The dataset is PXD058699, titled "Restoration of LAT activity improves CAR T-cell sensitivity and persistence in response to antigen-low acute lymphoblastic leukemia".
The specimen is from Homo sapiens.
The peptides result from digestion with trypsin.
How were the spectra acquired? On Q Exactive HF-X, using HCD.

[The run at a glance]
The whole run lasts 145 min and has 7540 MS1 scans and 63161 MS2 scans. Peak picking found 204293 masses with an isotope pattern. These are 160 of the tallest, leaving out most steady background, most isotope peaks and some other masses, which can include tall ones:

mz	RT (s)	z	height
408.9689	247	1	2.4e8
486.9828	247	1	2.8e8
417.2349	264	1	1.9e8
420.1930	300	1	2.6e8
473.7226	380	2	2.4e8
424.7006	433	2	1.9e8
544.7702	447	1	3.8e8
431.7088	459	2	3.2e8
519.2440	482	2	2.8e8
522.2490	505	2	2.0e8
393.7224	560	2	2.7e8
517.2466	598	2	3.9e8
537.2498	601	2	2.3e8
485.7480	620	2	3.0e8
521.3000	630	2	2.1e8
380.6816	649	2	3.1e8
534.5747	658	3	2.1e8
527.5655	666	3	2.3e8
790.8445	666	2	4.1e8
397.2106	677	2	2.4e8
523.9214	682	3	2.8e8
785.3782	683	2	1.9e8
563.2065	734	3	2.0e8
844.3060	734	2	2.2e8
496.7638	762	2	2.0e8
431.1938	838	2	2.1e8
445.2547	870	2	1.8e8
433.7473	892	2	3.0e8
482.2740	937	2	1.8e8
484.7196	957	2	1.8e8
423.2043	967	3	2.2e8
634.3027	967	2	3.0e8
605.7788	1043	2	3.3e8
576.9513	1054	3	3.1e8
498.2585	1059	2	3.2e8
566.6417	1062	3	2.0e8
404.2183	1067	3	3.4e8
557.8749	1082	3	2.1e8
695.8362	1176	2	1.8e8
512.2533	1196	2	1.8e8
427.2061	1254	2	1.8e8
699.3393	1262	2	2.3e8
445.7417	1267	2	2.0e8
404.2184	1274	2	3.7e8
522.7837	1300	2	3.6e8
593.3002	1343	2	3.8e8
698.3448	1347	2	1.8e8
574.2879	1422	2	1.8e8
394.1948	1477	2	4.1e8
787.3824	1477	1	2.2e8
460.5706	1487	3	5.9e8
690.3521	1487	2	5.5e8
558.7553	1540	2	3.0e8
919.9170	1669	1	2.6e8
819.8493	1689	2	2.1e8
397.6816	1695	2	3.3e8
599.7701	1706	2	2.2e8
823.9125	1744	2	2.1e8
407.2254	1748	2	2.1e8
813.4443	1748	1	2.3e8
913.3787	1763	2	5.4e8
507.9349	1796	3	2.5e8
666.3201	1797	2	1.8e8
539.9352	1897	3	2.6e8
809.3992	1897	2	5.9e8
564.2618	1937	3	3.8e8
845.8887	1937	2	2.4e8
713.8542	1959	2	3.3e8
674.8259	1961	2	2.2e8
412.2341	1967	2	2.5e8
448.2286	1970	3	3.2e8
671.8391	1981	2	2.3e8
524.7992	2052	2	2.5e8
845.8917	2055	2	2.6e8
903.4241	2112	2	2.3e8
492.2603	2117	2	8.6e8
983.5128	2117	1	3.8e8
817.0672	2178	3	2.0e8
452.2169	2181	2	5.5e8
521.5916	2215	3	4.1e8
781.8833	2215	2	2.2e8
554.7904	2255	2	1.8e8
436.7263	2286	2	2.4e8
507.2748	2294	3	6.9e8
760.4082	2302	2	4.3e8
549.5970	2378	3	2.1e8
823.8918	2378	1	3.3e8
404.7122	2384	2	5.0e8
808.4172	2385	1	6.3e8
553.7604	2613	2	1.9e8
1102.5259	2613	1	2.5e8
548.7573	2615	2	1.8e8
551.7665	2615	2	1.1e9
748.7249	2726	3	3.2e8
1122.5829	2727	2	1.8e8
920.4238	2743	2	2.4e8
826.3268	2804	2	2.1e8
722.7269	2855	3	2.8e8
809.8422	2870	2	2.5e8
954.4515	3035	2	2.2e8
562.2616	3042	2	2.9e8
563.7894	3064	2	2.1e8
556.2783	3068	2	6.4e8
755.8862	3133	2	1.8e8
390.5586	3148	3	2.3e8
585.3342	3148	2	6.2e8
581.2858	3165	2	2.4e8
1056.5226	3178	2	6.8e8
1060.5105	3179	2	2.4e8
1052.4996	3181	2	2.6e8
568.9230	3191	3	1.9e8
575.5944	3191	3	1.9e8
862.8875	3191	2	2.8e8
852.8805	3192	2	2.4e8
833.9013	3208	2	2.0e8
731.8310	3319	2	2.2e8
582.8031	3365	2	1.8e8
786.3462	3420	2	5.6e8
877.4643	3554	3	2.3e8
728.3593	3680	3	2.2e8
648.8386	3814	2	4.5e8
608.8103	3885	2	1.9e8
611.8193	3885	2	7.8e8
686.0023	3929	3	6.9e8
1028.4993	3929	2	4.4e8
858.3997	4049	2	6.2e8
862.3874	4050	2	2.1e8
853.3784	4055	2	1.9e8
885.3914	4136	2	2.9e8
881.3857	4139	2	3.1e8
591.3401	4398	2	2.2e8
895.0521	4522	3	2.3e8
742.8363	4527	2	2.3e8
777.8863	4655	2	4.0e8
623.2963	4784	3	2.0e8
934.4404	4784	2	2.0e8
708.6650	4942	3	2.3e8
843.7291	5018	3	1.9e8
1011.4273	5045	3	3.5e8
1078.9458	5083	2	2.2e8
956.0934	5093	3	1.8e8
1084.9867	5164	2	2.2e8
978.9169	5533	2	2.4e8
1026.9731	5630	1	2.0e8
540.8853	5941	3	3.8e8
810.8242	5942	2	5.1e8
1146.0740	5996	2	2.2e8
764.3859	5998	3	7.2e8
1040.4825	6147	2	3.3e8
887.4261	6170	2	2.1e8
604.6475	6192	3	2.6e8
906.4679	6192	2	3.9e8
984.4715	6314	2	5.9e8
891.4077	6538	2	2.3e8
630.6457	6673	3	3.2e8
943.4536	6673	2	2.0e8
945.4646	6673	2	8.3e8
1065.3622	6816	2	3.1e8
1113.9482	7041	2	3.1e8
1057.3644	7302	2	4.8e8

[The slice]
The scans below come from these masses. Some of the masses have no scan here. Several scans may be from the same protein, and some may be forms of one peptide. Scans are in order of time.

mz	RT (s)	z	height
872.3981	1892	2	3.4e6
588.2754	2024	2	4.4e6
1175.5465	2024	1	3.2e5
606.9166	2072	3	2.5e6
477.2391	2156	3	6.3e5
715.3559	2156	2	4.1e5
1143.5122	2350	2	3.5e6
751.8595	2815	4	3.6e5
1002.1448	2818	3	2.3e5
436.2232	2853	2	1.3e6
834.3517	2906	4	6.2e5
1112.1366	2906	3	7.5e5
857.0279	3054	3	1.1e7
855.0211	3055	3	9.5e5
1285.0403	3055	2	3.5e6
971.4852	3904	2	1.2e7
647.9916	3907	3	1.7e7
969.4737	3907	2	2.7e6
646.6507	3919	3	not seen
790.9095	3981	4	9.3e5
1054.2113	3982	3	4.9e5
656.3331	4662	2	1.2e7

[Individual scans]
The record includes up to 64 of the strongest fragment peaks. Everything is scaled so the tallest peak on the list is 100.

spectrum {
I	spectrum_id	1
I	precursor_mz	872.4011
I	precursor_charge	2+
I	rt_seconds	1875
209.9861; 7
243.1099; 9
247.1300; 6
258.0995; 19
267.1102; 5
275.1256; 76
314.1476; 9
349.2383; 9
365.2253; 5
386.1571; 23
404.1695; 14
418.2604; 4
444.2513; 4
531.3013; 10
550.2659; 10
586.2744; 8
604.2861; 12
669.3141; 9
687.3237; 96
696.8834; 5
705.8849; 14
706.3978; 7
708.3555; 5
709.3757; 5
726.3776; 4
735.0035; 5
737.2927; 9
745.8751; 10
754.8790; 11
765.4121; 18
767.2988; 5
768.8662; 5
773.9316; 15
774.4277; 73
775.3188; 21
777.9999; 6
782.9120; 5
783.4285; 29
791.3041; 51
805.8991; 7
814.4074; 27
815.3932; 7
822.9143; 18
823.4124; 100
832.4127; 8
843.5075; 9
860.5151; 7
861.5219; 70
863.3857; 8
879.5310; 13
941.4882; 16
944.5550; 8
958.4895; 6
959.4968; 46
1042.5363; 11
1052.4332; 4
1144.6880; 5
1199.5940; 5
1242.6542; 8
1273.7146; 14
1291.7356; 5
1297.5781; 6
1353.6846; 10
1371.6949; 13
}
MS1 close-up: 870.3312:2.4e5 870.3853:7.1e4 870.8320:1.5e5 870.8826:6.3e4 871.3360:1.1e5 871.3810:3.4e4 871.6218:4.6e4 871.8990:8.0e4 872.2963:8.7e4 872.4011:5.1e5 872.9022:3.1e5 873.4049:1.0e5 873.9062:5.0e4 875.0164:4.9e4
What each peak is: 247.1300 = a2, 267.1102 = internal-HE, 275.1256 = b2, 349.2383 = y3, 386.1571 = b3-H2O, 404.1695 = b3, 418.2604 = y4-H3PO4, 586.2744 = b5-H2O, 604.2861 = b5, 687.3237 = b6-H3PO4, 754.8790 = y13-H3PO4++, 767.2988 = b6-H2O, 823.4124 = precursor-H3PO4++, 861.5219 = y8-H3PO4, 863.3857 = precursor-H2O++, 941.4882 = y8-H2O, 959.4968 = y8, 1042.5363 = y9-H3PO4, 1242.6542 = y11-H3PO4, 1297.5781 = b11-H3PO4, 1371.6949 = y12-H3PO4
Best hit: HHESIT(+79.97)PPSR(+6.02)S(+79.97)PTK(+4.03) (prob. 70%) / HHESIT(+79.97)PPS(+79.97)R(+6.02)SPTK(+4.03) (prob. 15%)
From: Structure-specific endonuclease subunit SLX4 (SLX4, Q8IY92)

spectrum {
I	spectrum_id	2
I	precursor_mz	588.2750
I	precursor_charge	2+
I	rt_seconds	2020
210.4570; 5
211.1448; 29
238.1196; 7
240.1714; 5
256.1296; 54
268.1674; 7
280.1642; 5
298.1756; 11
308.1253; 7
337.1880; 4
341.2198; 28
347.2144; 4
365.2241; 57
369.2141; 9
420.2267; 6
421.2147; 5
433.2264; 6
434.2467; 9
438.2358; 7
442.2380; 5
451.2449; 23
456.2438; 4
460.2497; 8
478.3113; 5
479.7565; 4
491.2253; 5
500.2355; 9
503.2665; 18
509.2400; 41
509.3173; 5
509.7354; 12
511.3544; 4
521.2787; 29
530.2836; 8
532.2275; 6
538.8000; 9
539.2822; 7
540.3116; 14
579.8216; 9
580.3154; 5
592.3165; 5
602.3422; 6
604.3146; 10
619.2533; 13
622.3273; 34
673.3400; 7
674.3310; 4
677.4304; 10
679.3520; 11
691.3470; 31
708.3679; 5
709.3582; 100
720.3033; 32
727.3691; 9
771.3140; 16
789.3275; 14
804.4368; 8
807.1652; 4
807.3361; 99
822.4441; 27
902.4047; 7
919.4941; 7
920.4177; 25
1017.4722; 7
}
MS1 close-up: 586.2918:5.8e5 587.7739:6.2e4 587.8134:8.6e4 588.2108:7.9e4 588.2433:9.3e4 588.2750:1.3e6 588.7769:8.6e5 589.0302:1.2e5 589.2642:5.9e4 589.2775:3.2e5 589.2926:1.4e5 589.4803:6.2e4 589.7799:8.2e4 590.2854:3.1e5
What each peak is: 211.1448 = internal-PL, 238.1196 = b3-H2O, 256.1296 = b3, 268.1674 = internal-GPL, 280.1642 = internal-PLS-H2O, 298.1756 = internal-PLS, 341.2198 = a4, 347.2144 = y3-H2O, 365.2241 = y3, 369.2141 = b4, 434.2467 = y4-H3PO4, 438.2358 = b5-H2O, 456.2438 = b5, 460.2497 = y9-H3PO4++, 500.2355 = y9-H2O++, 509.2400 = y9++, 521.2787 = y5-H3PO4, 532.2275 = y4, 539.2822 = precursor-H3PO4++, 619.2533 = y5, 622.3273 = y6-H3PO4, 709.3582 = y7-H3PO4, 720.3033 = y6, 789.3275 = y7-H2O, 807.3361 = y7, 822.4441 = y8-H3PO4, 902.4047 = y8-H2O, 919.4941 = y9-H3PO4, 920.4177 = y8, 1017.4722 = y9
Best hit: TGPLSTSS(+79.97)PSR(+6.02) (prob. 98%)
From: Structure-specific endonuclease subunit SLX4 (SLX4, Q8IY92)

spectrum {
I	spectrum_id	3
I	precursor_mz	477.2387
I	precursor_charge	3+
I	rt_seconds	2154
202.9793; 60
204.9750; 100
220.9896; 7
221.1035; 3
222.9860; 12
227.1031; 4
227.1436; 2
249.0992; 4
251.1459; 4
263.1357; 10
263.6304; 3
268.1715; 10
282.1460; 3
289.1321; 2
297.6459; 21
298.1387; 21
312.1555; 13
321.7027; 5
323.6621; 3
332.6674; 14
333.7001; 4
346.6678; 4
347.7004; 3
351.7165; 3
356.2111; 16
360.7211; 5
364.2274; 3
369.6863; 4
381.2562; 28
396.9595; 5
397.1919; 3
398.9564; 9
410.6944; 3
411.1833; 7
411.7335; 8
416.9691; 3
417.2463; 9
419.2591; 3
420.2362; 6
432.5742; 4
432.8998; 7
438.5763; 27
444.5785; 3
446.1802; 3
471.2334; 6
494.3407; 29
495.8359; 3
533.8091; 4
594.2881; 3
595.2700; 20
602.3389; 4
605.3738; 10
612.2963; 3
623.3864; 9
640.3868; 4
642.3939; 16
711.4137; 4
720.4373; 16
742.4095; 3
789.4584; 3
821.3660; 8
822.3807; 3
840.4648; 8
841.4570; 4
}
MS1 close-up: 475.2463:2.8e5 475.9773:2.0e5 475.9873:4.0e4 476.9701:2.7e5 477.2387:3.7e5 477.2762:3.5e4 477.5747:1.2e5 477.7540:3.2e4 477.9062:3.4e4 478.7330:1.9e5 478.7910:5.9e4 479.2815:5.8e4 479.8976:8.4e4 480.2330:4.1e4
What each peak is: 249.0992 = b2-NH3, 251.1459 = y2-NH3, 263.1357 = b4-H2O++, 263.6304 = b4-NH3++, 268.1715 = y2, 351.7165 = y6-H2O++, 360.7211 = y6++, 364.2274 = y3-NH3, 381.2562 = y3, 444.5785 = precursor-H3PO4+++, 471.2334 = precursor-H2O+++, 494.3407 = y4, 533.8091 = y9-H3PO4++, 602.3389 = y10-H3PO4++, 605.3738 = y5-H2O, 612.2963 = b5-H3PO4, 623.3864 = y5, 720.4373 = y6, 789.4584 = y7-H3PO4
Best hit: QHR(+6.02)DS(+79.97)PEILSR(+6.02) (prob. 99%)
From: Alsin (ALS2, Q96Q42)

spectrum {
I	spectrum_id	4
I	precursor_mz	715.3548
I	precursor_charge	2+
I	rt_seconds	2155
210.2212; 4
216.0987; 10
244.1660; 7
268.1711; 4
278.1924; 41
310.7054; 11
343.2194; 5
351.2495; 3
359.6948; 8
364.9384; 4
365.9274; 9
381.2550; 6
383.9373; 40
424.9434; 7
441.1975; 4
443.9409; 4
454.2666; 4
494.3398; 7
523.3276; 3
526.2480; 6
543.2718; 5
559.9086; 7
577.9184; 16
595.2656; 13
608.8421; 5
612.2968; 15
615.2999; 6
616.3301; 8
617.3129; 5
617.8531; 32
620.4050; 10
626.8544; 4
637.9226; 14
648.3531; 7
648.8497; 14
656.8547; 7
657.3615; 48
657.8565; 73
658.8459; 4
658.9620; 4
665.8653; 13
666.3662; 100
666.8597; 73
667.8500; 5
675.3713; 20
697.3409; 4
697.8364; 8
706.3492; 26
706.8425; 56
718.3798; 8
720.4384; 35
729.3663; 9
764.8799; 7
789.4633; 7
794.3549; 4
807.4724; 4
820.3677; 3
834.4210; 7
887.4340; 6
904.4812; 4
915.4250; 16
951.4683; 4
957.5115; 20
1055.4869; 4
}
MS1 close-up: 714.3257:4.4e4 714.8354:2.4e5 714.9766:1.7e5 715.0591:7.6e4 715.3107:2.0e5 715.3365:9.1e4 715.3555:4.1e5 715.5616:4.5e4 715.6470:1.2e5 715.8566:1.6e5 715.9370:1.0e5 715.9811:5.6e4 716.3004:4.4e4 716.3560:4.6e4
The same neutral mass as scan 3, at another charge and at about the same time. Shared peaks include that scan's y2, y3, y4 and y6.
What each peak is: 268.1711 = y2, 381.2550 = y3, 494.3398 = y4, 526.2480 = b4-NH3, 543.2718 = b4, 612.2968 = b5-H3PO4, 666.3662 = precursor-H3PO4++, 706.3492 = precursor-H2O++, 706.8425 = precursor-NH3++, 720.4384 = y6, 789.4633 = y7-H3PO4, 887.4340 = y7, 904.4812 = y8-H3PO4, 951.4683 = b8-H3PO4
Best hit: QHR(+6.02)DS(+79.97)PEILSR(+6.02) (prob. 90%)
From: Alsin (ALS2, Q96Q42)

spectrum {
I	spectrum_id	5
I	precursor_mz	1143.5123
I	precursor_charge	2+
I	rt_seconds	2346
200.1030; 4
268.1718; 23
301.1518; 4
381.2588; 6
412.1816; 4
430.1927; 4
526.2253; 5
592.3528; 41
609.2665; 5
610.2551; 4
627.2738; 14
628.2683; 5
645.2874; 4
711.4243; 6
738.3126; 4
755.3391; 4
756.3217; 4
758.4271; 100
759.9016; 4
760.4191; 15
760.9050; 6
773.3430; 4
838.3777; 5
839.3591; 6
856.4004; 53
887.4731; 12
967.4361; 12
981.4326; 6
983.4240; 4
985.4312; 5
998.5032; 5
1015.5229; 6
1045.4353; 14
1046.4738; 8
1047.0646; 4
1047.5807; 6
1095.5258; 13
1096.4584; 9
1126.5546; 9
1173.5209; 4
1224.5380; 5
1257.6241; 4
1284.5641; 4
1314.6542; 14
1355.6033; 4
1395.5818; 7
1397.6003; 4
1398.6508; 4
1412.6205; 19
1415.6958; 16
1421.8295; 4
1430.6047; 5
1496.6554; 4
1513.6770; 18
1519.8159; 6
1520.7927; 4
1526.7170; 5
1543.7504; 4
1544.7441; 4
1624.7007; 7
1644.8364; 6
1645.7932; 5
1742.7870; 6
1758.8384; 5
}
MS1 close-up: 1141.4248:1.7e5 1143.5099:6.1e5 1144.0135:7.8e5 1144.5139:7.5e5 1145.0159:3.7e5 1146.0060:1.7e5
What each peak is: 200.1030 = internal-AQ, 268.1718 = y2, 301.1518 = internal-TAQ, 381.2588 = y3, 412.1816 = b4-H2O, 430.1927 = b4, 526.2253 = b5-H2O, 592.3528 = y5, 627.2738 = b6-H2O, 628.2683 = b6-NH3, 645.2874 = b6, 755.3391 = b7-H2O, 756.3217 = b7-NH3, 758.4271 = y7-H3PO4, 773.3430 = b7, 838.3777 = y7-H2O, 839.3591 = y7-NH3, 856.4004 = y7, 887.4731 = y8-H3PO4, 967.4361 = y8-H2O, 985.4312 = y8, 1015.5229 = y9-H3PO4, 1045.4353 = b10, 1096.4584 = y9-NH3, 1173.5209 = b11, 1224.5380 = y10-NH3, 1257.6241 = y11-H3PO4, 1284.5641 = b12-NH3, 1314.6542 = y12-H3PO4, 1355.6033 = y11, 1395.5818 = y12-NH3, 1412.6205 = y12, 1415.6958 = y13-H3PO4, 1430.6047 = b13, 1496.6554 = y13-NH3, 1513.6770 = y13, 1543.7504 = y14-H3PO4, 1544.7441 = y14-H3PO4 iso1, 1624.7007 = y14-NH3, 1742.7870 = y15, 1758.8384 = y16-H3PO4
Best hit: ETAQNTQTGNQQEPS(+79.97)PNLSR(+6.02) (prob. 99%)
From: Structure-specific endonuclease subunit SLX4 (SLX4, Q8IY92)

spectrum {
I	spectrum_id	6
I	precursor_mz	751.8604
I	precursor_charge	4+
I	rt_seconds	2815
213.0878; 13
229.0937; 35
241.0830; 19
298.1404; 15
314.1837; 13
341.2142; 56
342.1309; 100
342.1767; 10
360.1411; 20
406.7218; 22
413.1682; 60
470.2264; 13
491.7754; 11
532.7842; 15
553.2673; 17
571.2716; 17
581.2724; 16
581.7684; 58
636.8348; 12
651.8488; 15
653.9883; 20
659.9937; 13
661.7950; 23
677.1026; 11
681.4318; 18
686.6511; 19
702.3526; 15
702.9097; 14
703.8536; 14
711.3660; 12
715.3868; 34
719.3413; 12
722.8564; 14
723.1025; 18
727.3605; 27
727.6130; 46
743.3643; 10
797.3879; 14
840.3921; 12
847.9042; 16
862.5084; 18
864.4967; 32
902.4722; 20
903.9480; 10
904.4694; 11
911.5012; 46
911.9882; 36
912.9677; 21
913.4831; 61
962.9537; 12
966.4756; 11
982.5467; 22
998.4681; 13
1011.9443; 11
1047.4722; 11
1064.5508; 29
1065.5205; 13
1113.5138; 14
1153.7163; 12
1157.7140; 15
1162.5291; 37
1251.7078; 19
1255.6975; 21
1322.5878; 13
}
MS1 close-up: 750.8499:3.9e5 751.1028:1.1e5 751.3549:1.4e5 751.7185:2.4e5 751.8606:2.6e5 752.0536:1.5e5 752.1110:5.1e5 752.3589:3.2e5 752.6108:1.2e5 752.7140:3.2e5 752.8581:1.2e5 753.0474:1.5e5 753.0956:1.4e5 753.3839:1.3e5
What each peak is: 341.2142 = y6++, 406.7218 = b8++, 491.7754 = b10++, 553.2673 = y9++, 636.8348 = y12-H3PO4++, 681.4318 = y6, 715.3868 = b7, 723.1025 = y27++++, 727.3605 = precursor-H3PO4++++, 727.6130 = precursor-H3PO4++++ iso1, 797.3879 = y15-H3PO4++, 847.9042 = y16-H3PO4++, 911.5012 = b9, 962.9537 = y18-H3PO4++, 982.5467 = b10, 998.4681 = b20-H2O++, 1011.9443 = y18++, 1047.4722 = y19++, 1113.5138 = b22-H3PO4++
Best hit: DSPGR(+6.02)PVPVATETSSM(+15.99)HGANET(+79.97)PSGR(+6.02)PR(+6.02) (prob. 85%) / anything else (prob. 15%)
From: Transforming acidic coiled-coil-containing protein 3 (TACC3, Q9Y6A5)

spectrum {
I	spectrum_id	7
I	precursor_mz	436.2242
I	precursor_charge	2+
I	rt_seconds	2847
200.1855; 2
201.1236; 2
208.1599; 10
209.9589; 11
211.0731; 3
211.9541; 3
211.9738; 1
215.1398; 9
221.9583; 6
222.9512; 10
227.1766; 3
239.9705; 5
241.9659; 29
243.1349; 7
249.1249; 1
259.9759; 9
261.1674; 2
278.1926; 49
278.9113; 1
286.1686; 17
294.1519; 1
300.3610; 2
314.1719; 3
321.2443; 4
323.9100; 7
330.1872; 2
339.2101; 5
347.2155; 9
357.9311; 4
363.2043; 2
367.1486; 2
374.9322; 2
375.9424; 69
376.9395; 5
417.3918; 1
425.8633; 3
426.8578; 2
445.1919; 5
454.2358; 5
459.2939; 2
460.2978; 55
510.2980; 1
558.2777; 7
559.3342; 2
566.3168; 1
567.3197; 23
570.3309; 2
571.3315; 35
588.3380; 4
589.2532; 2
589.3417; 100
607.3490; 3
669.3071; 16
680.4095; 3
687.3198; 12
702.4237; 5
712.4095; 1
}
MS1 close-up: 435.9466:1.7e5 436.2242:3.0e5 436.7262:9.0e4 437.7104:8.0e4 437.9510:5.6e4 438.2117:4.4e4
What each peak is: 215.1398 = internal-LE-CO, 243.1349 = internal-LE, 261.1674 = y2-NH3, 278.1926 = y2, 314.1719 = b3, 347.2155 = y3-H3PO4, 445.1919 = y3, 460.2978 = y4-H3PO4, 558.2777 = y4, 589.3417 = y5-H3PO4, 669.3071 = y5-H2O, 687.3198 = y5, 702.4237 = y6-H3PO4
Best hit: ALEIS(+79.97)PR(+6.02) (prob. 99%)
From: Structure-specific endonuclease subunit SLX4 (SLX4, Q8IY92)

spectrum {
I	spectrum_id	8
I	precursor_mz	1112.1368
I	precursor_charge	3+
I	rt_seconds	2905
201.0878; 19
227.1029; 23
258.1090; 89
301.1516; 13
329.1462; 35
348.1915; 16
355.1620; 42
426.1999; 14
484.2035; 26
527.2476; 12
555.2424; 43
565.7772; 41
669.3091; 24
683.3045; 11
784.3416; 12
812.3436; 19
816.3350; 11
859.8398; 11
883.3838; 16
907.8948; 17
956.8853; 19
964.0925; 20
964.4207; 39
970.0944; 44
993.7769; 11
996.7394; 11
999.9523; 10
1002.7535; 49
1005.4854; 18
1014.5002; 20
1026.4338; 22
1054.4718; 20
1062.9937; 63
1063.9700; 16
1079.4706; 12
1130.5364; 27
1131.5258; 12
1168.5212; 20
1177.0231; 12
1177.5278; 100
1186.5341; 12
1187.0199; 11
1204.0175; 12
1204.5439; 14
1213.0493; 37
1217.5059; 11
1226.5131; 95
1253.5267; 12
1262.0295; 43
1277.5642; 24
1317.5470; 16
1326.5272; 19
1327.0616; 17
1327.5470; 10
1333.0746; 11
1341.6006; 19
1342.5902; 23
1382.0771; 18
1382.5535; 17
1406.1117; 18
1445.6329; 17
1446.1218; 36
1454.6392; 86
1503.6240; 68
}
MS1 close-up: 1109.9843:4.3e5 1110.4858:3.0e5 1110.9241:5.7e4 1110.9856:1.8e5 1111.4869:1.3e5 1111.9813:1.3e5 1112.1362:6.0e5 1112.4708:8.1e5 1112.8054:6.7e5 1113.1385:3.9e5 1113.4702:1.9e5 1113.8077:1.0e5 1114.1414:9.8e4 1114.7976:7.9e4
What each peak is: 201.0878 = internal-AE, 227.1029 = internal-PE, 258.1090 = b3, 301.1516 = a4, 329.1462 = b4, 355.1620 = internal-PEQ, 426.1999 = b5, 484.2035 = internal-PEQE, 527.2476 = a6, 555.2424 = b6, 565.7772 = y9++, 669.3091 = y5, 683.3045 = b7, 784.3416 = y6, 812.3436 = b8, 859.8398 = y14++, 883.3838 = b9, 907.8948 = y16-H3PO4++, 956.8853 = y16++, 999.9523 = y18-H3PO4++, 1026.4338 = y27+++, 1079.4706 = precursor-H3PO4+++, 1130.5364 = y9, 1177.5278 = y21-H3PO4++, 1213.0493 = y22-H3PO4++, 1217.5059 = y21-H2O++, 1226.5131 = y21++, 1253.5267 = y22-NH3++, 1262.0295 = y22++, 1277.5642 = y23-H3PO4++, 1317.5470 = y23-H2O++, 1341.6006 = y24-H3PO4++, 1382.0771 = y24-NH3++, 1406.1117 = y25-H3PO4++, 1454.6392 = y26-H3PO4++, 1503.6240 = y26++
Best hit: GAEAPEQEAPEEALGHSSC(+57.02)SS(+79.97)PSR(+6.02)DC(+57.02)QAER(+6.02) (prob. 70%) / GAEAPEQEAPEEALGHS(+79.97)SC(+57.02)SSPSR(+6.02)DC(+57.02)QAER(+6.02) (prob. 10%) / GAEAPEQEAPEEALGHSS(+79.97)C(+57.02)SSPSR(+6.02)DC(+57.02)QAER(+6.02) (prob. 10%) / GAEAPEQEAPEEALGHSSC(+57.02)S(+79.97)SPSR(+6.02)DC(+57.02)QAER(+6.02) (prob. 10%)
From: Structure-specific endonuclease subunit SLX4 (SLX4, Q8IY92)

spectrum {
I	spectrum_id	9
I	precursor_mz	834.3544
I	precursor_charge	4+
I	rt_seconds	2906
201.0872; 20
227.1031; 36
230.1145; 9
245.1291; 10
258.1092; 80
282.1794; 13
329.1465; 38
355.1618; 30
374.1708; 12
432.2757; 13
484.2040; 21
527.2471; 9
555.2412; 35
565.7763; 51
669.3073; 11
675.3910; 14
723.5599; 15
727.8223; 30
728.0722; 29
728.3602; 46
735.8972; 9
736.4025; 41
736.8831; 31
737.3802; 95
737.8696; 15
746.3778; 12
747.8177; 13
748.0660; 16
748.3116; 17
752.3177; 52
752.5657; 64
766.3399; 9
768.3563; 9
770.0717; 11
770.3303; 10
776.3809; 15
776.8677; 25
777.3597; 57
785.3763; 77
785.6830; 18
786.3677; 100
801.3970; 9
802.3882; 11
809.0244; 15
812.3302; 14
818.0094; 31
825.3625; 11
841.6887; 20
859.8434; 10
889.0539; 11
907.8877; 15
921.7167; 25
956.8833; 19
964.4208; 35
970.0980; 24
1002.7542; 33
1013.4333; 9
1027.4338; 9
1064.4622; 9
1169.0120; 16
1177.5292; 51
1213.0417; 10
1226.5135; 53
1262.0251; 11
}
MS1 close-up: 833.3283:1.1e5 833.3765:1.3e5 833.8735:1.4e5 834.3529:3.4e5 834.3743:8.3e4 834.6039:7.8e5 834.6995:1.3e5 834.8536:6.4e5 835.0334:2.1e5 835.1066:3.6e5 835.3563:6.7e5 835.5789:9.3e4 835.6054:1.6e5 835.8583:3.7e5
What each peak is: 230.1145 = a3, 258.1092 = b3, 329.1465 = b4, 355.1618 = internal-PEQ, 484.2040 = internal-PEQE, 527.2471 = a6, 555.2412 = b6, 565.7763 = y9++, 669.3073 = y5, 770.0717 = y27++++, 818.0094 = y21+++, 841.6887 = y22+++, 859.8434 = y14++, 907.8877 = y16-H3PO4++, 956.8833 = y16++, 964.4208 = y17-H3PO4++, 1002.7542 = y26+++, 1013.4333 = y17++, 1064.4622 = y19-H3PO4++, 1177.5292 = y21-H3PO4++, 1213.0417 = y22-H3PO4++, 1226.5135 = y21++, 1262.0251 = y22++
Best hit: GAEAPEQEAPEEALGHSSC(+57.02)SS(+79.97)PSR(+6.02)DC(+57.02)QAER(+6.02) (prob. 40%) / GAEAPEQEAPEEALGHS(+79.97)SC(+57.02)SSPSR(+6.02)DC(+57.02)QAER(+6.02) (prob. 20%) / GAEAPEQEAPEEALGHSS(+79.97)C(+57.02)SSPSR(+6.02)DC(+57.02)QAER(+6.02) (prob. 15%) / GAEAPEQEAPEEALGHSSC(+57.02)S(+79.97)SPSR(+6.02)DC(+57.02)QAER(+6.02) (prob. 15%)
From: Structure-specific endonuclease subunit SLX4 (SLX4, Q8IY92)

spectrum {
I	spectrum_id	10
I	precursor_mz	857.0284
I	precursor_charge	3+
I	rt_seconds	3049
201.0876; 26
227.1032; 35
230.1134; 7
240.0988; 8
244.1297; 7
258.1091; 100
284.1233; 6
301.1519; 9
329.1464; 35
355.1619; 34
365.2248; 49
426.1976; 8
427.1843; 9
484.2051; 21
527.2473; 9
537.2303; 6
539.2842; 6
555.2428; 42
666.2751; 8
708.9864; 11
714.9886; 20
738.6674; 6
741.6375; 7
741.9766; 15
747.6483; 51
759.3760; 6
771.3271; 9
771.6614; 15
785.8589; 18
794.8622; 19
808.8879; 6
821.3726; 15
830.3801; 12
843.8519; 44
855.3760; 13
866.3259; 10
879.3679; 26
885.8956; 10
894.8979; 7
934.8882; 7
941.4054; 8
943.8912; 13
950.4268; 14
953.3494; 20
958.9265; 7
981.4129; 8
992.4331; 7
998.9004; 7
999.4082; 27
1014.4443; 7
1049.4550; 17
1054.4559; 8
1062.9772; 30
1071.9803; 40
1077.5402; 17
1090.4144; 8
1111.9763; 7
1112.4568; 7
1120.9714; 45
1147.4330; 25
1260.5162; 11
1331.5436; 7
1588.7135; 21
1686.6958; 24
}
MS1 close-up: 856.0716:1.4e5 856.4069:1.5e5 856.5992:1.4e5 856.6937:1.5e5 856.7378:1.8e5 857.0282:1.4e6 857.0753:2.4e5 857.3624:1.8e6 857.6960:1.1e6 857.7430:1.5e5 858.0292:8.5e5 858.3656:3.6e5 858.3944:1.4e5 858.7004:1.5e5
What each peak is: 201.0876 = internal-AE, 227.1032 = internal-PE, 230.1134 = a3, 240.0988 = b3-H2O, 258.1091 = b3, 301.1519 = a4, 329.1464 = b4, 355.1619 = internal-PEQ, 365.2248 = y3, 426.1976 = b5, 427.1843 = internal-EAPE, 484.2051 = internal-PEQE, 527.2473 = a6, 537.2303 = b6-H2O, 555.2428 = b6, 666.2751 = y12++, 771.3271 = y21+++, 771.6614 = y21+++ iso1, 794.8622 = y15-H3PO4++, 830.3801 = y16-H3PO4++, 843.8519 = y15++, 855.3760 = y8-H3PO4, 866.3259 = y7, 879.3679 = y16++, 894.8979 = y17-H3PO4++, 934.8882 = y17-H2O++, 943.8912 = y17++, 953.3494 = y8, 958.9265 = y18-H3PO4++, 992.4331 = y9-H3PO4, 999.4082 = y18-NH3++, 1049.4550 = y10-H3PO4, 1071.9803 = y20-H3PO4++, 1090.4144 = y9, 1112.4568 = y20-NH3++, 1120.9714 = y20++, 1147.4330 = y10, 1260.5162 = y11, 1331.5436 = y12, 1588.7135 = y15-H3PO4, 1686.6958 = y15
Best hit: GAEAPEQEAPEEALGHSSC(+57.02)SS(+79.97)PSR(+6.02) (prob. 45%) / GAEAPEQEAPEEALGHSS(+79.97)C(+57.02)SSPSR(+6.02) (prob. 35%) / GAEAPEQEAPEEALGHSSC(+57.02)S(+79.97)SPSR(+6.02) (prob. 10%) / GAEAPEQEAPEEALGHS(+79.97)SC(+57.02)SSPSR(+6.02) (prob. 5%)
From: Structure-specific endonuclease subunit SLX4 (SLX4, Q8IY92)

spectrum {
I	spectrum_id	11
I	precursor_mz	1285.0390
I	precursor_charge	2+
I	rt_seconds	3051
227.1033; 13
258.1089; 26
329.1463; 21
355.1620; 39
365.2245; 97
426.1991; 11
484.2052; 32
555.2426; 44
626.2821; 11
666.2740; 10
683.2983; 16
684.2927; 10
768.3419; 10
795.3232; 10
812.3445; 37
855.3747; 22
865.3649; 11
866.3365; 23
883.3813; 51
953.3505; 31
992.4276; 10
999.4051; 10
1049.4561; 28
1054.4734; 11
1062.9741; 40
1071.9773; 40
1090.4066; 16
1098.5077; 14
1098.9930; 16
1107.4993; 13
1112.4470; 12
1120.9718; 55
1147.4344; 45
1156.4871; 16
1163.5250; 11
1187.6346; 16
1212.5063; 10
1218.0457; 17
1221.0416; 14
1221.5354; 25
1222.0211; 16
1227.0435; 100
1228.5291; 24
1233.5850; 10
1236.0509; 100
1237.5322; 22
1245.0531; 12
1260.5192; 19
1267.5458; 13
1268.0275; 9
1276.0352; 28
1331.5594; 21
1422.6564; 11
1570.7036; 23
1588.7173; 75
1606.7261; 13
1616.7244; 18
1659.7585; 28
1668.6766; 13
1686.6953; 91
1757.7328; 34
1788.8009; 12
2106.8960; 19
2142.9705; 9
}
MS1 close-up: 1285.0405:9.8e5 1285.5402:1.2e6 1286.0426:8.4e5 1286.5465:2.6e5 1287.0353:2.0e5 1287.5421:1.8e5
What each peak is: 227.1033 = internal-PE, 258.1089 = b3, 329.1463 = b4, 355.1620 = internal-PEQ, 365.2245 = y3, 426.1991 = b5, 484.2052 = internal-PEQE, 555.2426 = b6, 666.2740 = y12++, 683.2983 = b7, 768.3419 = y7-H3PO4, 795.3232 = y14++, 812.3445 = b8, 855.3747 = y8-H3PO4, 865.3649 = b9-H2O, 883.3813 = b9, 953.3505 = y8, 992.4276 = y9-H3PO4, 999.4051 = y18-NH3++, 1049.4561 = y10-H3PO4, 1071.9773 = y20-H3PO4++, 1090.4066 = y9, 1107.4993 = y21-H3PO4++, 1112.4470 = y20-NH3++, 1120.9718 = y20++, 1147.4344 = y10, 1156.4871 = y21++, 1233.5850 = y12-H3PO4, 1236.0509 = precursor-H3PO4++, 1260.5192 = y11, 1276.0352 = precursor-H2O++, 1331.5594 = y12, 1588.7173 = y15-H3PO4, 1616.7244 = b16, 1659.7585 = y16-H3PO4, 1668.6766 = y15-H2O, 1686.6953 = y15, 1757.7328 = y16, 1788.8009 = y17-H3PO4
Best hit: GAEAPEQEAPEEALGHSSC(+57.02)SS(+79.97)PSR(+6.02) (prob. 90%) / GAEAPEQEAPEEALGHSSC(+57.02)S(+79.97)SPSR(+6.02) (prob. 5%)
From: Structure-specific endonuclease subunit SLX4 (SLX4, Q8IY92)

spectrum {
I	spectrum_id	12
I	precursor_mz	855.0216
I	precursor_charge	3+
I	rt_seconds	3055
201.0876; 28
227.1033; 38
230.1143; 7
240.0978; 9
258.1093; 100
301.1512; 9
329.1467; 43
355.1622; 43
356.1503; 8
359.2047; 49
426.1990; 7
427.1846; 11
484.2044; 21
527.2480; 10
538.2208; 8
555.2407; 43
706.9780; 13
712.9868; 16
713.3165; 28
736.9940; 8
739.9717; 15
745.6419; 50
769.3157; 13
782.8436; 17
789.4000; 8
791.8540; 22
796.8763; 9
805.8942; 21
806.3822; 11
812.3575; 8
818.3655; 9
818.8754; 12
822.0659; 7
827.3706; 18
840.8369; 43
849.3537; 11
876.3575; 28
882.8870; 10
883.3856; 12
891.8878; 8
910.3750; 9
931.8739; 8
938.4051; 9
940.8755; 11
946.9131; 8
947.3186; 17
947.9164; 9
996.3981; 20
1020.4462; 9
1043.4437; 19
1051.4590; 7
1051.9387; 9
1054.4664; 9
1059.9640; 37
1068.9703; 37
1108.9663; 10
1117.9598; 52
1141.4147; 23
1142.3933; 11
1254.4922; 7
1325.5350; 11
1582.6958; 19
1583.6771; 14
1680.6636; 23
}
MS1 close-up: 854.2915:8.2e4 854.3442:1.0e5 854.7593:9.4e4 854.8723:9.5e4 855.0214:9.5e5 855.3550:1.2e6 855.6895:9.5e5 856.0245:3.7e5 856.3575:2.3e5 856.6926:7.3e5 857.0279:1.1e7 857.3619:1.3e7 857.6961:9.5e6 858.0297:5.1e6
Compared with scan 11, the neutral mass is about 6.02 Da lighter. Recurring here: that scan's b3, b4, b5, b6, b8 and b9. Moved by the same mass: scan 11's y3 to 359.2047, y8 to 947.3186, y10 to 1141.4147, y11 to 1254.4922, y12 to 1325.5350.
What each peak is: 201.0876 = internal-AE, 227.1033 = internal-PE, 230.1143 = a3, 240.0978 = b3-H2O, 258.1093 = b3, 301.1512 = a4, 329.1467 = b4, 355.1622 = internal-PEQ, 359.2047 = y3, 426.1990 = b5, 427.1846 = internal-EAPE, 484.2044 = internal-PEQE, 527.2480 = a6, 555.2407 = b6, 769.3157 = y21+++, 791.8540 = y15-H3PO4++, 812.3575 = b8, 827.3706 = y16-H3PO4++, 840.8369 = y15++, 849.3537 = precursor-NH3+++, 876.3575 = y16++, 883.3856 = b9, 891.8878 = y17-H3PO4++, 931.8739 = y17-H2O++, 940.8755 = y17++, 947.3186 = y8, 996.3981 = y18-NH3++, 1020.4462 = y19-H3PO4++, 1043.4437 = y10-H3PO4, 1068.9703 = y20-H3PO4++, 1108.9663 = y20-H2O++, 1117.9598 = y20++, 1141.4147 = y10, 1254.4922 = y11, 1325.5350 = y12, 1582.6958 = y15-H3PO4, 1680.6636 = y15
Best hit: GAEAPEQEAPEEALGHSSC(+57.02)SS(+79.97)PSR (prob. 60%) / GAEAPEQEAPEEALGHSSC(+57.02)S(+79.97)SPSR (prob. 15%) / GAEAPEQEAPEEALGHSS(+79.97)C(+57.02)SSPSR (prob. 10%) / GAEAPEQEAPEEALGHS(+79.97)SC(+57.02)SSPSR (prob. 10%)
From: Structure-specific endonuclease subunit SLX4 (SLX4, Q8IY92)

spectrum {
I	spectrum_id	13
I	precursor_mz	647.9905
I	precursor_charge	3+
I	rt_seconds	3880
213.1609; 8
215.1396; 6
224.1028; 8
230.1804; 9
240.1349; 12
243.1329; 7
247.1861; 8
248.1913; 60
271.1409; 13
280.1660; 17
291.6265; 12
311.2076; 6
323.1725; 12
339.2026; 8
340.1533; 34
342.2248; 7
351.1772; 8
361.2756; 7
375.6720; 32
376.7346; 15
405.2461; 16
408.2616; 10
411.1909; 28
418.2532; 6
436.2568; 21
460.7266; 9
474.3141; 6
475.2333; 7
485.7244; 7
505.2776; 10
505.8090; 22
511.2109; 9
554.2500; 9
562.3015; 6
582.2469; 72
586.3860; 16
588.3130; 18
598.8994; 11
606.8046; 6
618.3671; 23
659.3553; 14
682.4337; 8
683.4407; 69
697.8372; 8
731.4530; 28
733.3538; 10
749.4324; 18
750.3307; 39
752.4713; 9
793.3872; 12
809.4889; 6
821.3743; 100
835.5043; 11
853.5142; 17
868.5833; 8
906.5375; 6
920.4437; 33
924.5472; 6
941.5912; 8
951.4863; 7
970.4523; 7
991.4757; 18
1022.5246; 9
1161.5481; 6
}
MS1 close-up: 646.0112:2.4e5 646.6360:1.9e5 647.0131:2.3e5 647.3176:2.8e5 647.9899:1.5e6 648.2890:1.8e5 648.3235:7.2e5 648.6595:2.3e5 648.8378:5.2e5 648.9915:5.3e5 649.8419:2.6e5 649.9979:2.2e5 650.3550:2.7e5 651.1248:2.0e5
What each peak is: 230.1804 = y2-H2O, 240.1349 = internal-APA, 248.1913 = y2, 291.6265 = b6++, 323.1725 = internal-PPGA, 339.2026 = internal-PAAV, 340.1533 = b7++, 342.2248 = y7++, 351.1772 = b4, 361.2756 = y3, 375.6720 = b8++, 376.7346 = y8-H3PO4++, 411.1909 = b9++, 436.2568 = internal-PPGAI, 460.7266 = b10++, 511.2109 = b5, 554.2500 = a6, 582.2469 = b6, 586.3860 = y6, 683.4407 = y7, 750.3307 = b8, 821.3743 = b9, 853.5142 = y9-H3PO4, 920.4437 = b10, 924.5472 = y10-H3PO4, 951.4863 = y9, 991.4757 = b11, 1022.5246 = y10, 1161.5481 = b13-H3PO4
Best hit: HGGVC(+57.02)APAAVATS(+79.97)PPGAIPK(+4.03) (prob. 95%)
From: Transforming acidic coiled-coil-containing protein 3 (TACC3, Q9Y6A5)

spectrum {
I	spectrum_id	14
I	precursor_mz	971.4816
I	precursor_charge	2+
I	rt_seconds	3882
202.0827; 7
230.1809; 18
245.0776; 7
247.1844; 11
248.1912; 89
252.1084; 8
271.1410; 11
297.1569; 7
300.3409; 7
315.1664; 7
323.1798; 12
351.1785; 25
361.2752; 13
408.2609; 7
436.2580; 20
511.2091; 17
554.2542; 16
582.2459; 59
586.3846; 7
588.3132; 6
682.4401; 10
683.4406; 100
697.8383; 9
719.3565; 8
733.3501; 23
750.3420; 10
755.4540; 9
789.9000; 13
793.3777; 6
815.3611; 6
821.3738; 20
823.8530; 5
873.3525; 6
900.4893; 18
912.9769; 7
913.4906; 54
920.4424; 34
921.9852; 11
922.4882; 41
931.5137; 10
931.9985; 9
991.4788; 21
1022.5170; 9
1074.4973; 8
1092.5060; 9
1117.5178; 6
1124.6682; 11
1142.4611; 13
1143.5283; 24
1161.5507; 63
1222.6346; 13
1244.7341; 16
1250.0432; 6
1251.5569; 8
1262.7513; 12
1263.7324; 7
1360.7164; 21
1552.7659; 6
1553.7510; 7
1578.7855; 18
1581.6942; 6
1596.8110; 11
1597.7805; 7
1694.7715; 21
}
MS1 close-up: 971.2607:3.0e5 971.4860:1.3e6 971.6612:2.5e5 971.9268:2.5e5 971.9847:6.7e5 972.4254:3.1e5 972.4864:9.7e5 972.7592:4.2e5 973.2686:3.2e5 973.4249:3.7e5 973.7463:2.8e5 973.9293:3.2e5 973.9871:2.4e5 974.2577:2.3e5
The same neutral mass as scan 13, at another charge and at about the same time. Shared peaks include scan 13's b9, b10, b11, y2, y3, y6, y7 and y10.
What each peak is: 230.1809 = y2-H2O, 248.1912 = y2, 252.1084 = b3, 351.1785 = b4, 361.2752 = y3, 436.2580 = internal-PPGAI, 511.2091 = b5, 554.2542 = a6, 582.2459 = b6, 586.3846 = y6, 683.4406 = y7, 750.3420 = b8, 793.3777 = a9, 821.3738 = b9, 920.4424 = b10, 922.4882 = precursor-H3PO4++, 991.4788 = b11, 1022.5170 = y10, 1161.5507 = b13-H3PO4, 1262.7513 = y14-H3PO4, 1360.7164 = y14, 1581.6942 = b17, 1596.8110 = b18-H3PO4, 1694.7715 = b18
Best hit: HGGVC(+57.02)APAAVATS(+79.97)PPGAIPK(+4.03) (prob. 95%) / HGGVC(+57.02)APAAVAT(+79.97)SPPGAIPK(+4.03) (prob. 5%)
From: Transforming acidic coiled-coil-containing protein 3 (TACC3, Q9Y6A5)

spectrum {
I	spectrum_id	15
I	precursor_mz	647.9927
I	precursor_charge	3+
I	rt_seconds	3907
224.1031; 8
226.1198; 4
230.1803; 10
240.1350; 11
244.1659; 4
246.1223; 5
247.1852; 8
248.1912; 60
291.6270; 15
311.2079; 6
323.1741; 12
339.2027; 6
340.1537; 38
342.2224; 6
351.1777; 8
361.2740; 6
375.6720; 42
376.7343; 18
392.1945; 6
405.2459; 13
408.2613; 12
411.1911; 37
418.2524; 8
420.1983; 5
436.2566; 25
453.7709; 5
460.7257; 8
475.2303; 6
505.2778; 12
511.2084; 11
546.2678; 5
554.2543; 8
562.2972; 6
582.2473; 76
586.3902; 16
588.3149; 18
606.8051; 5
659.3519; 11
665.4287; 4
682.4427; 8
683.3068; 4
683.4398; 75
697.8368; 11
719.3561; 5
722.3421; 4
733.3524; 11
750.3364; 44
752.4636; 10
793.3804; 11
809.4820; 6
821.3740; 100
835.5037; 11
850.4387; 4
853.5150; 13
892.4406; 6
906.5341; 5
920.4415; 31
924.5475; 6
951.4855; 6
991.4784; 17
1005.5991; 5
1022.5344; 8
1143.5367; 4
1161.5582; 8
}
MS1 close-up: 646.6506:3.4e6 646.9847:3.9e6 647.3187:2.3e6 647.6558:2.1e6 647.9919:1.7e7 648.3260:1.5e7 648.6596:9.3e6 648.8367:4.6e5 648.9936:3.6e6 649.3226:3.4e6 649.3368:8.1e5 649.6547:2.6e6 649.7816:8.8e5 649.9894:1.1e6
Same precursor as scan 13 and at about the same time. Recurring here: scan 13's b10++, b11, y2, y3, y6, y7, y7++ and y9.
What each peak is: 226.1198 = internal-PGA, 230.1803 = y2-H2O, 240.1350 = internal-APA, 248.1912 = y2, 291.6270 = b6++, 323.1741 = internal-PPGA, 339.2027 = internal-PAAV, 340.1537 = b7++, 342.2224 = y7++, 351.1777 = b4, 361.2740 = y3, 375.6720 = b8++, 376.7343 = y8-H3PO4++, 411.1911 = b9++, 436.2566 = internal-PPGAI, 460.7257 = b10++, 511.2084 = b5, 554.2543 = a6, 582.2473 = b6, 586.3902 = y6, 683.4398 = y7, 722.3421 = a8, 750.3364 = b8, 752.4636 = y8-H3PO4, 793.3804 = a9, 821.3740 = b9, 850.4387 = y8, 853.5150 = y9-H3PO4, 920.4415 = b10, 924.5475 = y10-H3PO4, 951.4855 = y9, 991.4784 = b11, 1161.5582 = b13-H3PO4
Best hit: HGGVC(+57.02)APAAVATS(+79.97)PPGAIPK(+4.03) (prob. 99%)
From: Transforming acidic coiled-coil-containing protein 3 (TACC3, Q9Y6A5)

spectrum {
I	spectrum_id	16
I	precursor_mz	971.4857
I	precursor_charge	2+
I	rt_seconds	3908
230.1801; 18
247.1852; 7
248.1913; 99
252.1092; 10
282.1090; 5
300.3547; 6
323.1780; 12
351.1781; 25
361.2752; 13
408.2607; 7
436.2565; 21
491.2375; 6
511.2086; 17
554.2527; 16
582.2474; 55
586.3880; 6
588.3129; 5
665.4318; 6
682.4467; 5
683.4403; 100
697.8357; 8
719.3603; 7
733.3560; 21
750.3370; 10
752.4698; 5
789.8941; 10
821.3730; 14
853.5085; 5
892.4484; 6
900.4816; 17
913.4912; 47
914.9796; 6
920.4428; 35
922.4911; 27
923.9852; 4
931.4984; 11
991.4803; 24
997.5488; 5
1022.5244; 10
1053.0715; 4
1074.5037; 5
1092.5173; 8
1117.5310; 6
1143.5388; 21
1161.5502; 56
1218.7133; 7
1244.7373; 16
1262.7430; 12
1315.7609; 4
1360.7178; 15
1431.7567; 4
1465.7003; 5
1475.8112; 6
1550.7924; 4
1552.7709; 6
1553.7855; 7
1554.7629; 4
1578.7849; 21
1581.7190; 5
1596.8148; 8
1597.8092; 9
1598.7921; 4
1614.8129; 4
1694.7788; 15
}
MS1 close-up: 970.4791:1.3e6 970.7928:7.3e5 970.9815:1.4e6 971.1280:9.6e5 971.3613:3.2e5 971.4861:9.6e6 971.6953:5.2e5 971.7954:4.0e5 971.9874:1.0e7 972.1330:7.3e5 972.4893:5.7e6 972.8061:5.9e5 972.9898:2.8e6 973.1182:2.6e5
The same neutral mass as scan 15, in a different charge state and at about the same time. Shared peaks include scan 15's b8, b9, b10, b11, y2, y3, y6 and y7.
What each peak is: 230.1801 = y2-H2O, 248.1913 = y2, 252.1092 = b3, 351.1781 = b4, 361.2752 = y3, 436.2565 = internal-PPGAI, 511.2086 = b5, 554.2527 = a6, 582.2474 = b6, 586.3880 = y6, 683.4403 = y7, 750.3370 = b8, 821.3730 = b9, 853.5085 = y9-H3PO4, 892.4484 = a10, 920.4428 = b10, 922.4911 = precursor-H3PO4++, 991.4803 = b11, 1022.5244 = y10, 1161.5502 = b13-H3PO4, 1262.7430 = y14-H3PO4, 1360.7178 = y14, 1431.7567 = y15, 1694.7788 = b18
Best hit: HGGVC(+57.02)APAAVATS(+79.97)PPGAIPK(+4.03) (prob. 99%)
From: Transforming acidic coiled-coil-containing protein 3 (TACC3, Q9Y6A5)

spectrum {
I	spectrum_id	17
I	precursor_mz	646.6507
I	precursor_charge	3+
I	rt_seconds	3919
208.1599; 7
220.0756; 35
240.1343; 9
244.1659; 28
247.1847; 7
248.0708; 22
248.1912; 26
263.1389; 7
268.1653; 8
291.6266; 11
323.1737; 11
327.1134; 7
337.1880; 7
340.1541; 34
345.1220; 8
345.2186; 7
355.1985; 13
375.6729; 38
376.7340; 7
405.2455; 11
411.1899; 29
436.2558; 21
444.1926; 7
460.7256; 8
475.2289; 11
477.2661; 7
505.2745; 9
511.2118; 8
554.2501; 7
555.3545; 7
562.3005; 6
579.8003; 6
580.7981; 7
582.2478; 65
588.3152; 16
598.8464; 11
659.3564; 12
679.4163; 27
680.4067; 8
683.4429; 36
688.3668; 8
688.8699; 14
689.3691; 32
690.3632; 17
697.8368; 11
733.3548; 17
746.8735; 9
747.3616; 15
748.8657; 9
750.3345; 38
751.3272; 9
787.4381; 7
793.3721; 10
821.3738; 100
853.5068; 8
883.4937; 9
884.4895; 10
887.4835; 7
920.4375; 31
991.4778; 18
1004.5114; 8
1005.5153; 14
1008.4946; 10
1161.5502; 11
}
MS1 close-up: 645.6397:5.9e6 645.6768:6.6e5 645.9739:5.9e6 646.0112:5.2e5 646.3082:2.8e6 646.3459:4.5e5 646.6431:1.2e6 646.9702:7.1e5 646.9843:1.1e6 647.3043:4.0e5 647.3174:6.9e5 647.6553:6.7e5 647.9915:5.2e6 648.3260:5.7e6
Compared with scan 14, the neutral mass is about 4.02 Da lighter. Recurring here: that scan's b5, b6, b8, b9, b10 and b11. Moved by the same mass: scan 14's y2 to 244.1659, y7 to 679.4163.
What each peak is: 240.1343 = internal-APA, 244.1659 = y2, 291.6266 = b6++, 323.1737 = internal-PPGA, 340.1541 = b7++, 375.6729 = b8++, 411.1899 = b9++, 436.2558 = internal-PPGAI, 460.7256 = b10++, 511.2118 = b5, 554.2501 = a6, 582.2478 = b6, 679.4163 = y7, 750.3345 = b8, 821.3738 = b9, 920.4375 = b10, 991.4778 = b11, 1161.5502 = b13-H3PO4
Best hit: HGGVC(+57.02)APAAVATS(+79.97)PPGAIPK (prob. 70%) / HGGVC(+57.02)APAAVAT(+79.97)SPPGAIPK (prob. 20%)
From: Transforming acidic coiled-coil-containing protein 3 (TACC3, Q9Y6A5)

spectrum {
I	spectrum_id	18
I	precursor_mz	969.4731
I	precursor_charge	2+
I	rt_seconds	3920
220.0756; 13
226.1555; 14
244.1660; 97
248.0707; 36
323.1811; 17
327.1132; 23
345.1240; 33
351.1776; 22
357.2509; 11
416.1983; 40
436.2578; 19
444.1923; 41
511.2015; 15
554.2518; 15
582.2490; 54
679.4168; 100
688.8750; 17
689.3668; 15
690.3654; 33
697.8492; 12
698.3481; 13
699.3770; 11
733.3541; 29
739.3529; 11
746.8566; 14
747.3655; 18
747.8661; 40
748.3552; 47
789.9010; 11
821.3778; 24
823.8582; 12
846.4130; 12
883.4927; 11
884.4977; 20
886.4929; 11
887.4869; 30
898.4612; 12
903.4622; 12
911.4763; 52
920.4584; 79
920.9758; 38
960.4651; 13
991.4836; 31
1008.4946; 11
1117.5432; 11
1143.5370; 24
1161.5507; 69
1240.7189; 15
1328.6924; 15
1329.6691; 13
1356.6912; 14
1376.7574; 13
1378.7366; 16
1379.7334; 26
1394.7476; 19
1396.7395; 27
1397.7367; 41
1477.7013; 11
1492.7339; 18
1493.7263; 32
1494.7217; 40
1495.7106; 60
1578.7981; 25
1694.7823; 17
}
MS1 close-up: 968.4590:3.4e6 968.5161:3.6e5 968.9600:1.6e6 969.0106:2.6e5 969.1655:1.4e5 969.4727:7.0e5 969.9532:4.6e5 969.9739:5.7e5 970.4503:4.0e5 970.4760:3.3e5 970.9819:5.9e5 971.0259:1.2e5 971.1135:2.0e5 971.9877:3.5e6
Compared with scan 14, the neutral mass is about 4.02 Da lighter. The peaks in common include that scan's b4, b5, b6, b9, b10, b11 and b18. Shifted by that mass: that scan's y3 to 357.2509, y7 to 679.4168, y14 to 1356.6912.
What each peak is: 226.1555 = y2-H2O, 244.1660 = y2, 323.1811 = a4, 351.1776 = b4, 357.2509 = y3, 436.2578 = internal-PPGAI, 511.2015 = b5, 554.2518 = a6, 582.2490 = b6, 679.4168 = y7, 821.3778 = b9, 846.4130 = y8, 920.4584 = b10, 960.4651 = precursor-H2O++, 991.4836 = b11, 1161.5507 = b13-H3PO4, 1356.6912 = y14, 1694.7823 = b18
Best hit: HGGVC(+57.02)APAAVATS(+79.97)PPGAIPK (prob. 95%)
From: Transforming acidic coiled-coil-containing protein 3 (TACC3, Q9Y6A5)

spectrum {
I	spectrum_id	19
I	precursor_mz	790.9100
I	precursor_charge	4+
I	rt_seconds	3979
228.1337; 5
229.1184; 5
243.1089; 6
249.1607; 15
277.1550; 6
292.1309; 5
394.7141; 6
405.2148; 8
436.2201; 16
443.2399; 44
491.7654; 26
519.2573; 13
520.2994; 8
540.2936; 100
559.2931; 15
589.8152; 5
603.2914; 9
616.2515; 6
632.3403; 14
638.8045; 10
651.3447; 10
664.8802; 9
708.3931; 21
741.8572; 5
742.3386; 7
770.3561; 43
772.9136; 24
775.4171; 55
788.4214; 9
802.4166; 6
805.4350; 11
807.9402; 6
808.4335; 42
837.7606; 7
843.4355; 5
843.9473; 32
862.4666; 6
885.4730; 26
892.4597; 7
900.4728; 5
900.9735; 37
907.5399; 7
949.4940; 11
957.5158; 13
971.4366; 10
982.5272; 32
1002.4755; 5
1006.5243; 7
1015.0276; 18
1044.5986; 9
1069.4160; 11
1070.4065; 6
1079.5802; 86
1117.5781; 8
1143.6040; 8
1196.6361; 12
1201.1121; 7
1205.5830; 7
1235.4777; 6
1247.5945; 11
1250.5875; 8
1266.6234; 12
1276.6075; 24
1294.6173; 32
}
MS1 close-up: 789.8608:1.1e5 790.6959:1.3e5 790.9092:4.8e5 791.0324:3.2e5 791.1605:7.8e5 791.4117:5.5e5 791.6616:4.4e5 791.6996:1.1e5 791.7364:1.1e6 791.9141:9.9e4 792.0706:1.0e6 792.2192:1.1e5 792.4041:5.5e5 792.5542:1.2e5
What each peak is: 243.1089 = internal-QGG, 249.1607 = a2, 277.1550 = b2, 405.2148 = b3, 519.2573 = b4, 520.2994 = y5, 632.3403 = b5, 664.8802 = y13++, 708.3931 = y14++, 772.9136 = y15++, 775.4171 = y8, 808.4335 = y16++, 843.9473 = y17++, 892.4597 = y18-NH3++, 900.9735 = y18++, 907.5399 = y9, 957.5158 = y19++, 1006.5243 = y20-NH3++, 1015.0276 = y20++, 1044.5986 = y10, 1143.6040 = y23++, 1201.1121 = y24++, 1247.5945 = b11
Best hit: IYQNIQDGSLDLNAAESGVQHK(+4.03)PSAPQGGR(+6.02) (prob. 99%)
From: Ras-related protein Rab-14 (RAB14, P61106)

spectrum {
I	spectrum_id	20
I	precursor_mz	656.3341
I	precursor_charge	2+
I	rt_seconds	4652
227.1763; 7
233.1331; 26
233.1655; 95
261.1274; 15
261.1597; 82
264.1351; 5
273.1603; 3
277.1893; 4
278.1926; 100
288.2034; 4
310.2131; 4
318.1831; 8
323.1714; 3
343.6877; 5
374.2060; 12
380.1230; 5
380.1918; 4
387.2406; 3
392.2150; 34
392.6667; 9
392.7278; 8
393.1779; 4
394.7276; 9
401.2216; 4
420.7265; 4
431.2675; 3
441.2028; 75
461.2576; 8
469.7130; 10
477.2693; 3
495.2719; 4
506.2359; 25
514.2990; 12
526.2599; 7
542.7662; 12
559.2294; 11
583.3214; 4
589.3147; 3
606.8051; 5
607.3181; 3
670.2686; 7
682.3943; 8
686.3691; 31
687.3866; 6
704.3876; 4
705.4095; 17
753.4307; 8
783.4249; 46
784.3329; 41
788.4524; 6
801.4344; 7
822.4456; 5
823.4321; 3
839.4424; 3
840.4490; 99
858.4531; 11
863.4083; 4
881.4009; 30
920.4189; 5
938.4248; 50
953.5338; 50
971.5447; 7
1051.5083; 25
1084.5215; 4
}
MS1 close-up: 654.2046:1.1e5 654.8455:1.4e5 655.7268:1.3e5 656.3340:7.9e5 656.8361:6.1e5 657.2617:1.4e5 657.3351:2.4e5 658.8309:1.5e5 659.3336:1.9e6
What each peak is: 227.1763 = internal-LL, 233.1655 = a2, 261.1597 = b2, 278.1926 = y2, 323.1714 = internal-PPQ, 343.6877 = y7-H3PO4++, 380.1918 = internal-GPPQ, 392.2150 = y8-H3PO4++, 420.7265 = y9-H3PO4++, 431.2675 = b4, 441.2028 = y8++, 461.2576 = y5-H3PO4, 469.7130 = y9++, 477.2693 = y10-H3PO4++, 526.2599 = y10++, 559.2294 = y5, 589.3147 = y6-H3PO4, 670.2686 = y6-NH3, 686.3691 = y7-H3PO4, 753.4307 = b7, 783.4249 = y8-H3PO4, 784.3329 = y7, 840.4490 = y9-H3PO4, 881.4009 = y8, 920.4189 = y9-H2O, 938.4248 = y9, 953.5338 = y10-H3PO4, 1051.5083 = y10
Best hit: FLLGPPQGGS(+79.97)PR(+6.02) (prob. 99%)
From: Structure-specific endonuclease subunit SLX4 (SLX4, Q8IY92)

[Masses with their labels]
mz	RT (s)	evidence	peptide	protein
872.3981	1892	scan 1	HHESIT(+79.97)PPSR(+6.02)S(+79.97)PTK(+4.03) (site uncertain)	SLX4
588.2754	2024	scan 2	TGPLSTSS(+79.97)PSR(+6.02)	SLX4
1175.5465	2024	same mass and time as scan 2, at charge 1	TGPLSTSS(+79.97)PSR(+6.02)	SLX4
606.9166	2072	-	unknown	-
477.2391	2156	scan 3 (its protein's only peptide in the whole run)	QHR(+6.02)DS(+79.97)PEILSR(+6.02)	ALS2 (rests on one peptide)
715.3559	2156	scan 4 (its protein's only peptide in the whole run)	QHR(+6.02)DS(+79.97)PEILSR(+6.02)	ALS2 (rests on one peptide)
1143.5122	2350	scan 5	ETAQNTQTGNQQEPS(+79.97)PNLSR(+6.02)	SLX4
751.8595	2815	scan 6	DSPGR(+6.02)PVPVATETSSM(+15.99)HGANET(+79.97)PSGR(+6.02)PR(+6.02)	TACC3
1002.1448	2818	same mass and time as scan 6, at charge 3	DSPGR(+6.02)PVPVATETSSM(+15.99)HGANET(+79.97)PSGR(+6.02)PR(+6.02)	TACC3
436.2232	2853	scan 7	ALEIS(+79.97)PR(+6.02)	SLX4
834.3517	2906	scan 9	GAEAPEQEAPEEALGHSSC(+57.02)SS(+79.97)PSR(+6.02)DC(+57.02)QAER(+6.02) (site uncertain)	SLX4
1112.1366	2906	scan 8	GAEAPEQEAPEEALGHSSC(+57.02)SS(+79.97)PSR(+6.02)DC(+57.02)QAER(+6.02) (site uncertain)	SLX4
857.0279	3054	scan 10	GAEAPEQEAPEEALGHSSC(+57.02)SS(+79.97)PSR(+6.02) (site uncertain)	SLX4
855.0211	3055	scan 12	GAEAPEQEAPEEALGHSSC(+57.02)SS(+79.97)PSR (site uncertain)	SLX4
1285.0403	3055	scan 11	GAEAPEQEAPEEALGHSSC(+57.02)SS(+79.97)PSR(+6.02) (site uncertain)	SLX4
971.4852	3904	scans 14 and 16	HGGVC(+57.02)APAAVATS(+79.97)PPGAIPK(+4.03)	TACC3
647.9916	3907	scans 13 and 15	HGGVC(+57.02)APAAVATS(+79.97)PPGAIPK(+4.03)	TACC3
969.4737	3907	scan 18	HGGVC(+57.02)APAAVATS(+79.97)PPGAIPK	TACC3
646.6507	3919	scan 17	HGGVC(+57.02)APAAVATS(+79.97)PPGAIPK (site uncertain)	TACC3
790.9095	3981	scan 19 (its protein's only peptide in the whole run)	IYQNIQDGSLDLNAAESGVQHK(+4.03)PSAPQGGR(+6.02)	RAB14 (rests on one peptide)
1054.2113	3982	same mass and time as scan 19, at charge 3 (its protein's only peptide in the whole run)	IYQNIQDGSLDLNAAESGVQHK(+4.03)PSAPQGGR(+6.02)	RAB14 (rests on one peptide)
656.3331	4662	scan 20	FLLGPPQGGS(+79.97)PR(+6.02)	SLX4

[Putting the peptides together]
- Scans 1, 2, 5, 7, 8, 9, 10, 11, 12 and 20: 7 peptides of Structure-specific endonuclease subunit SLX4 (SLX4, Q8IY92). These scans cover residues 155-174, 940-969, 1035-1046, 1181-1187, 1446-1456 and 1671-1684 of its 1834 residues.
- Scans 6, 13, 14, 15, 16, 17 and 18: 2 peptides of Transforming acidic coiled-coil-containing protein 3 (TACC3, Q9Y6A5). These scans cover residues 238-257 and 569-596 of its 838 residues.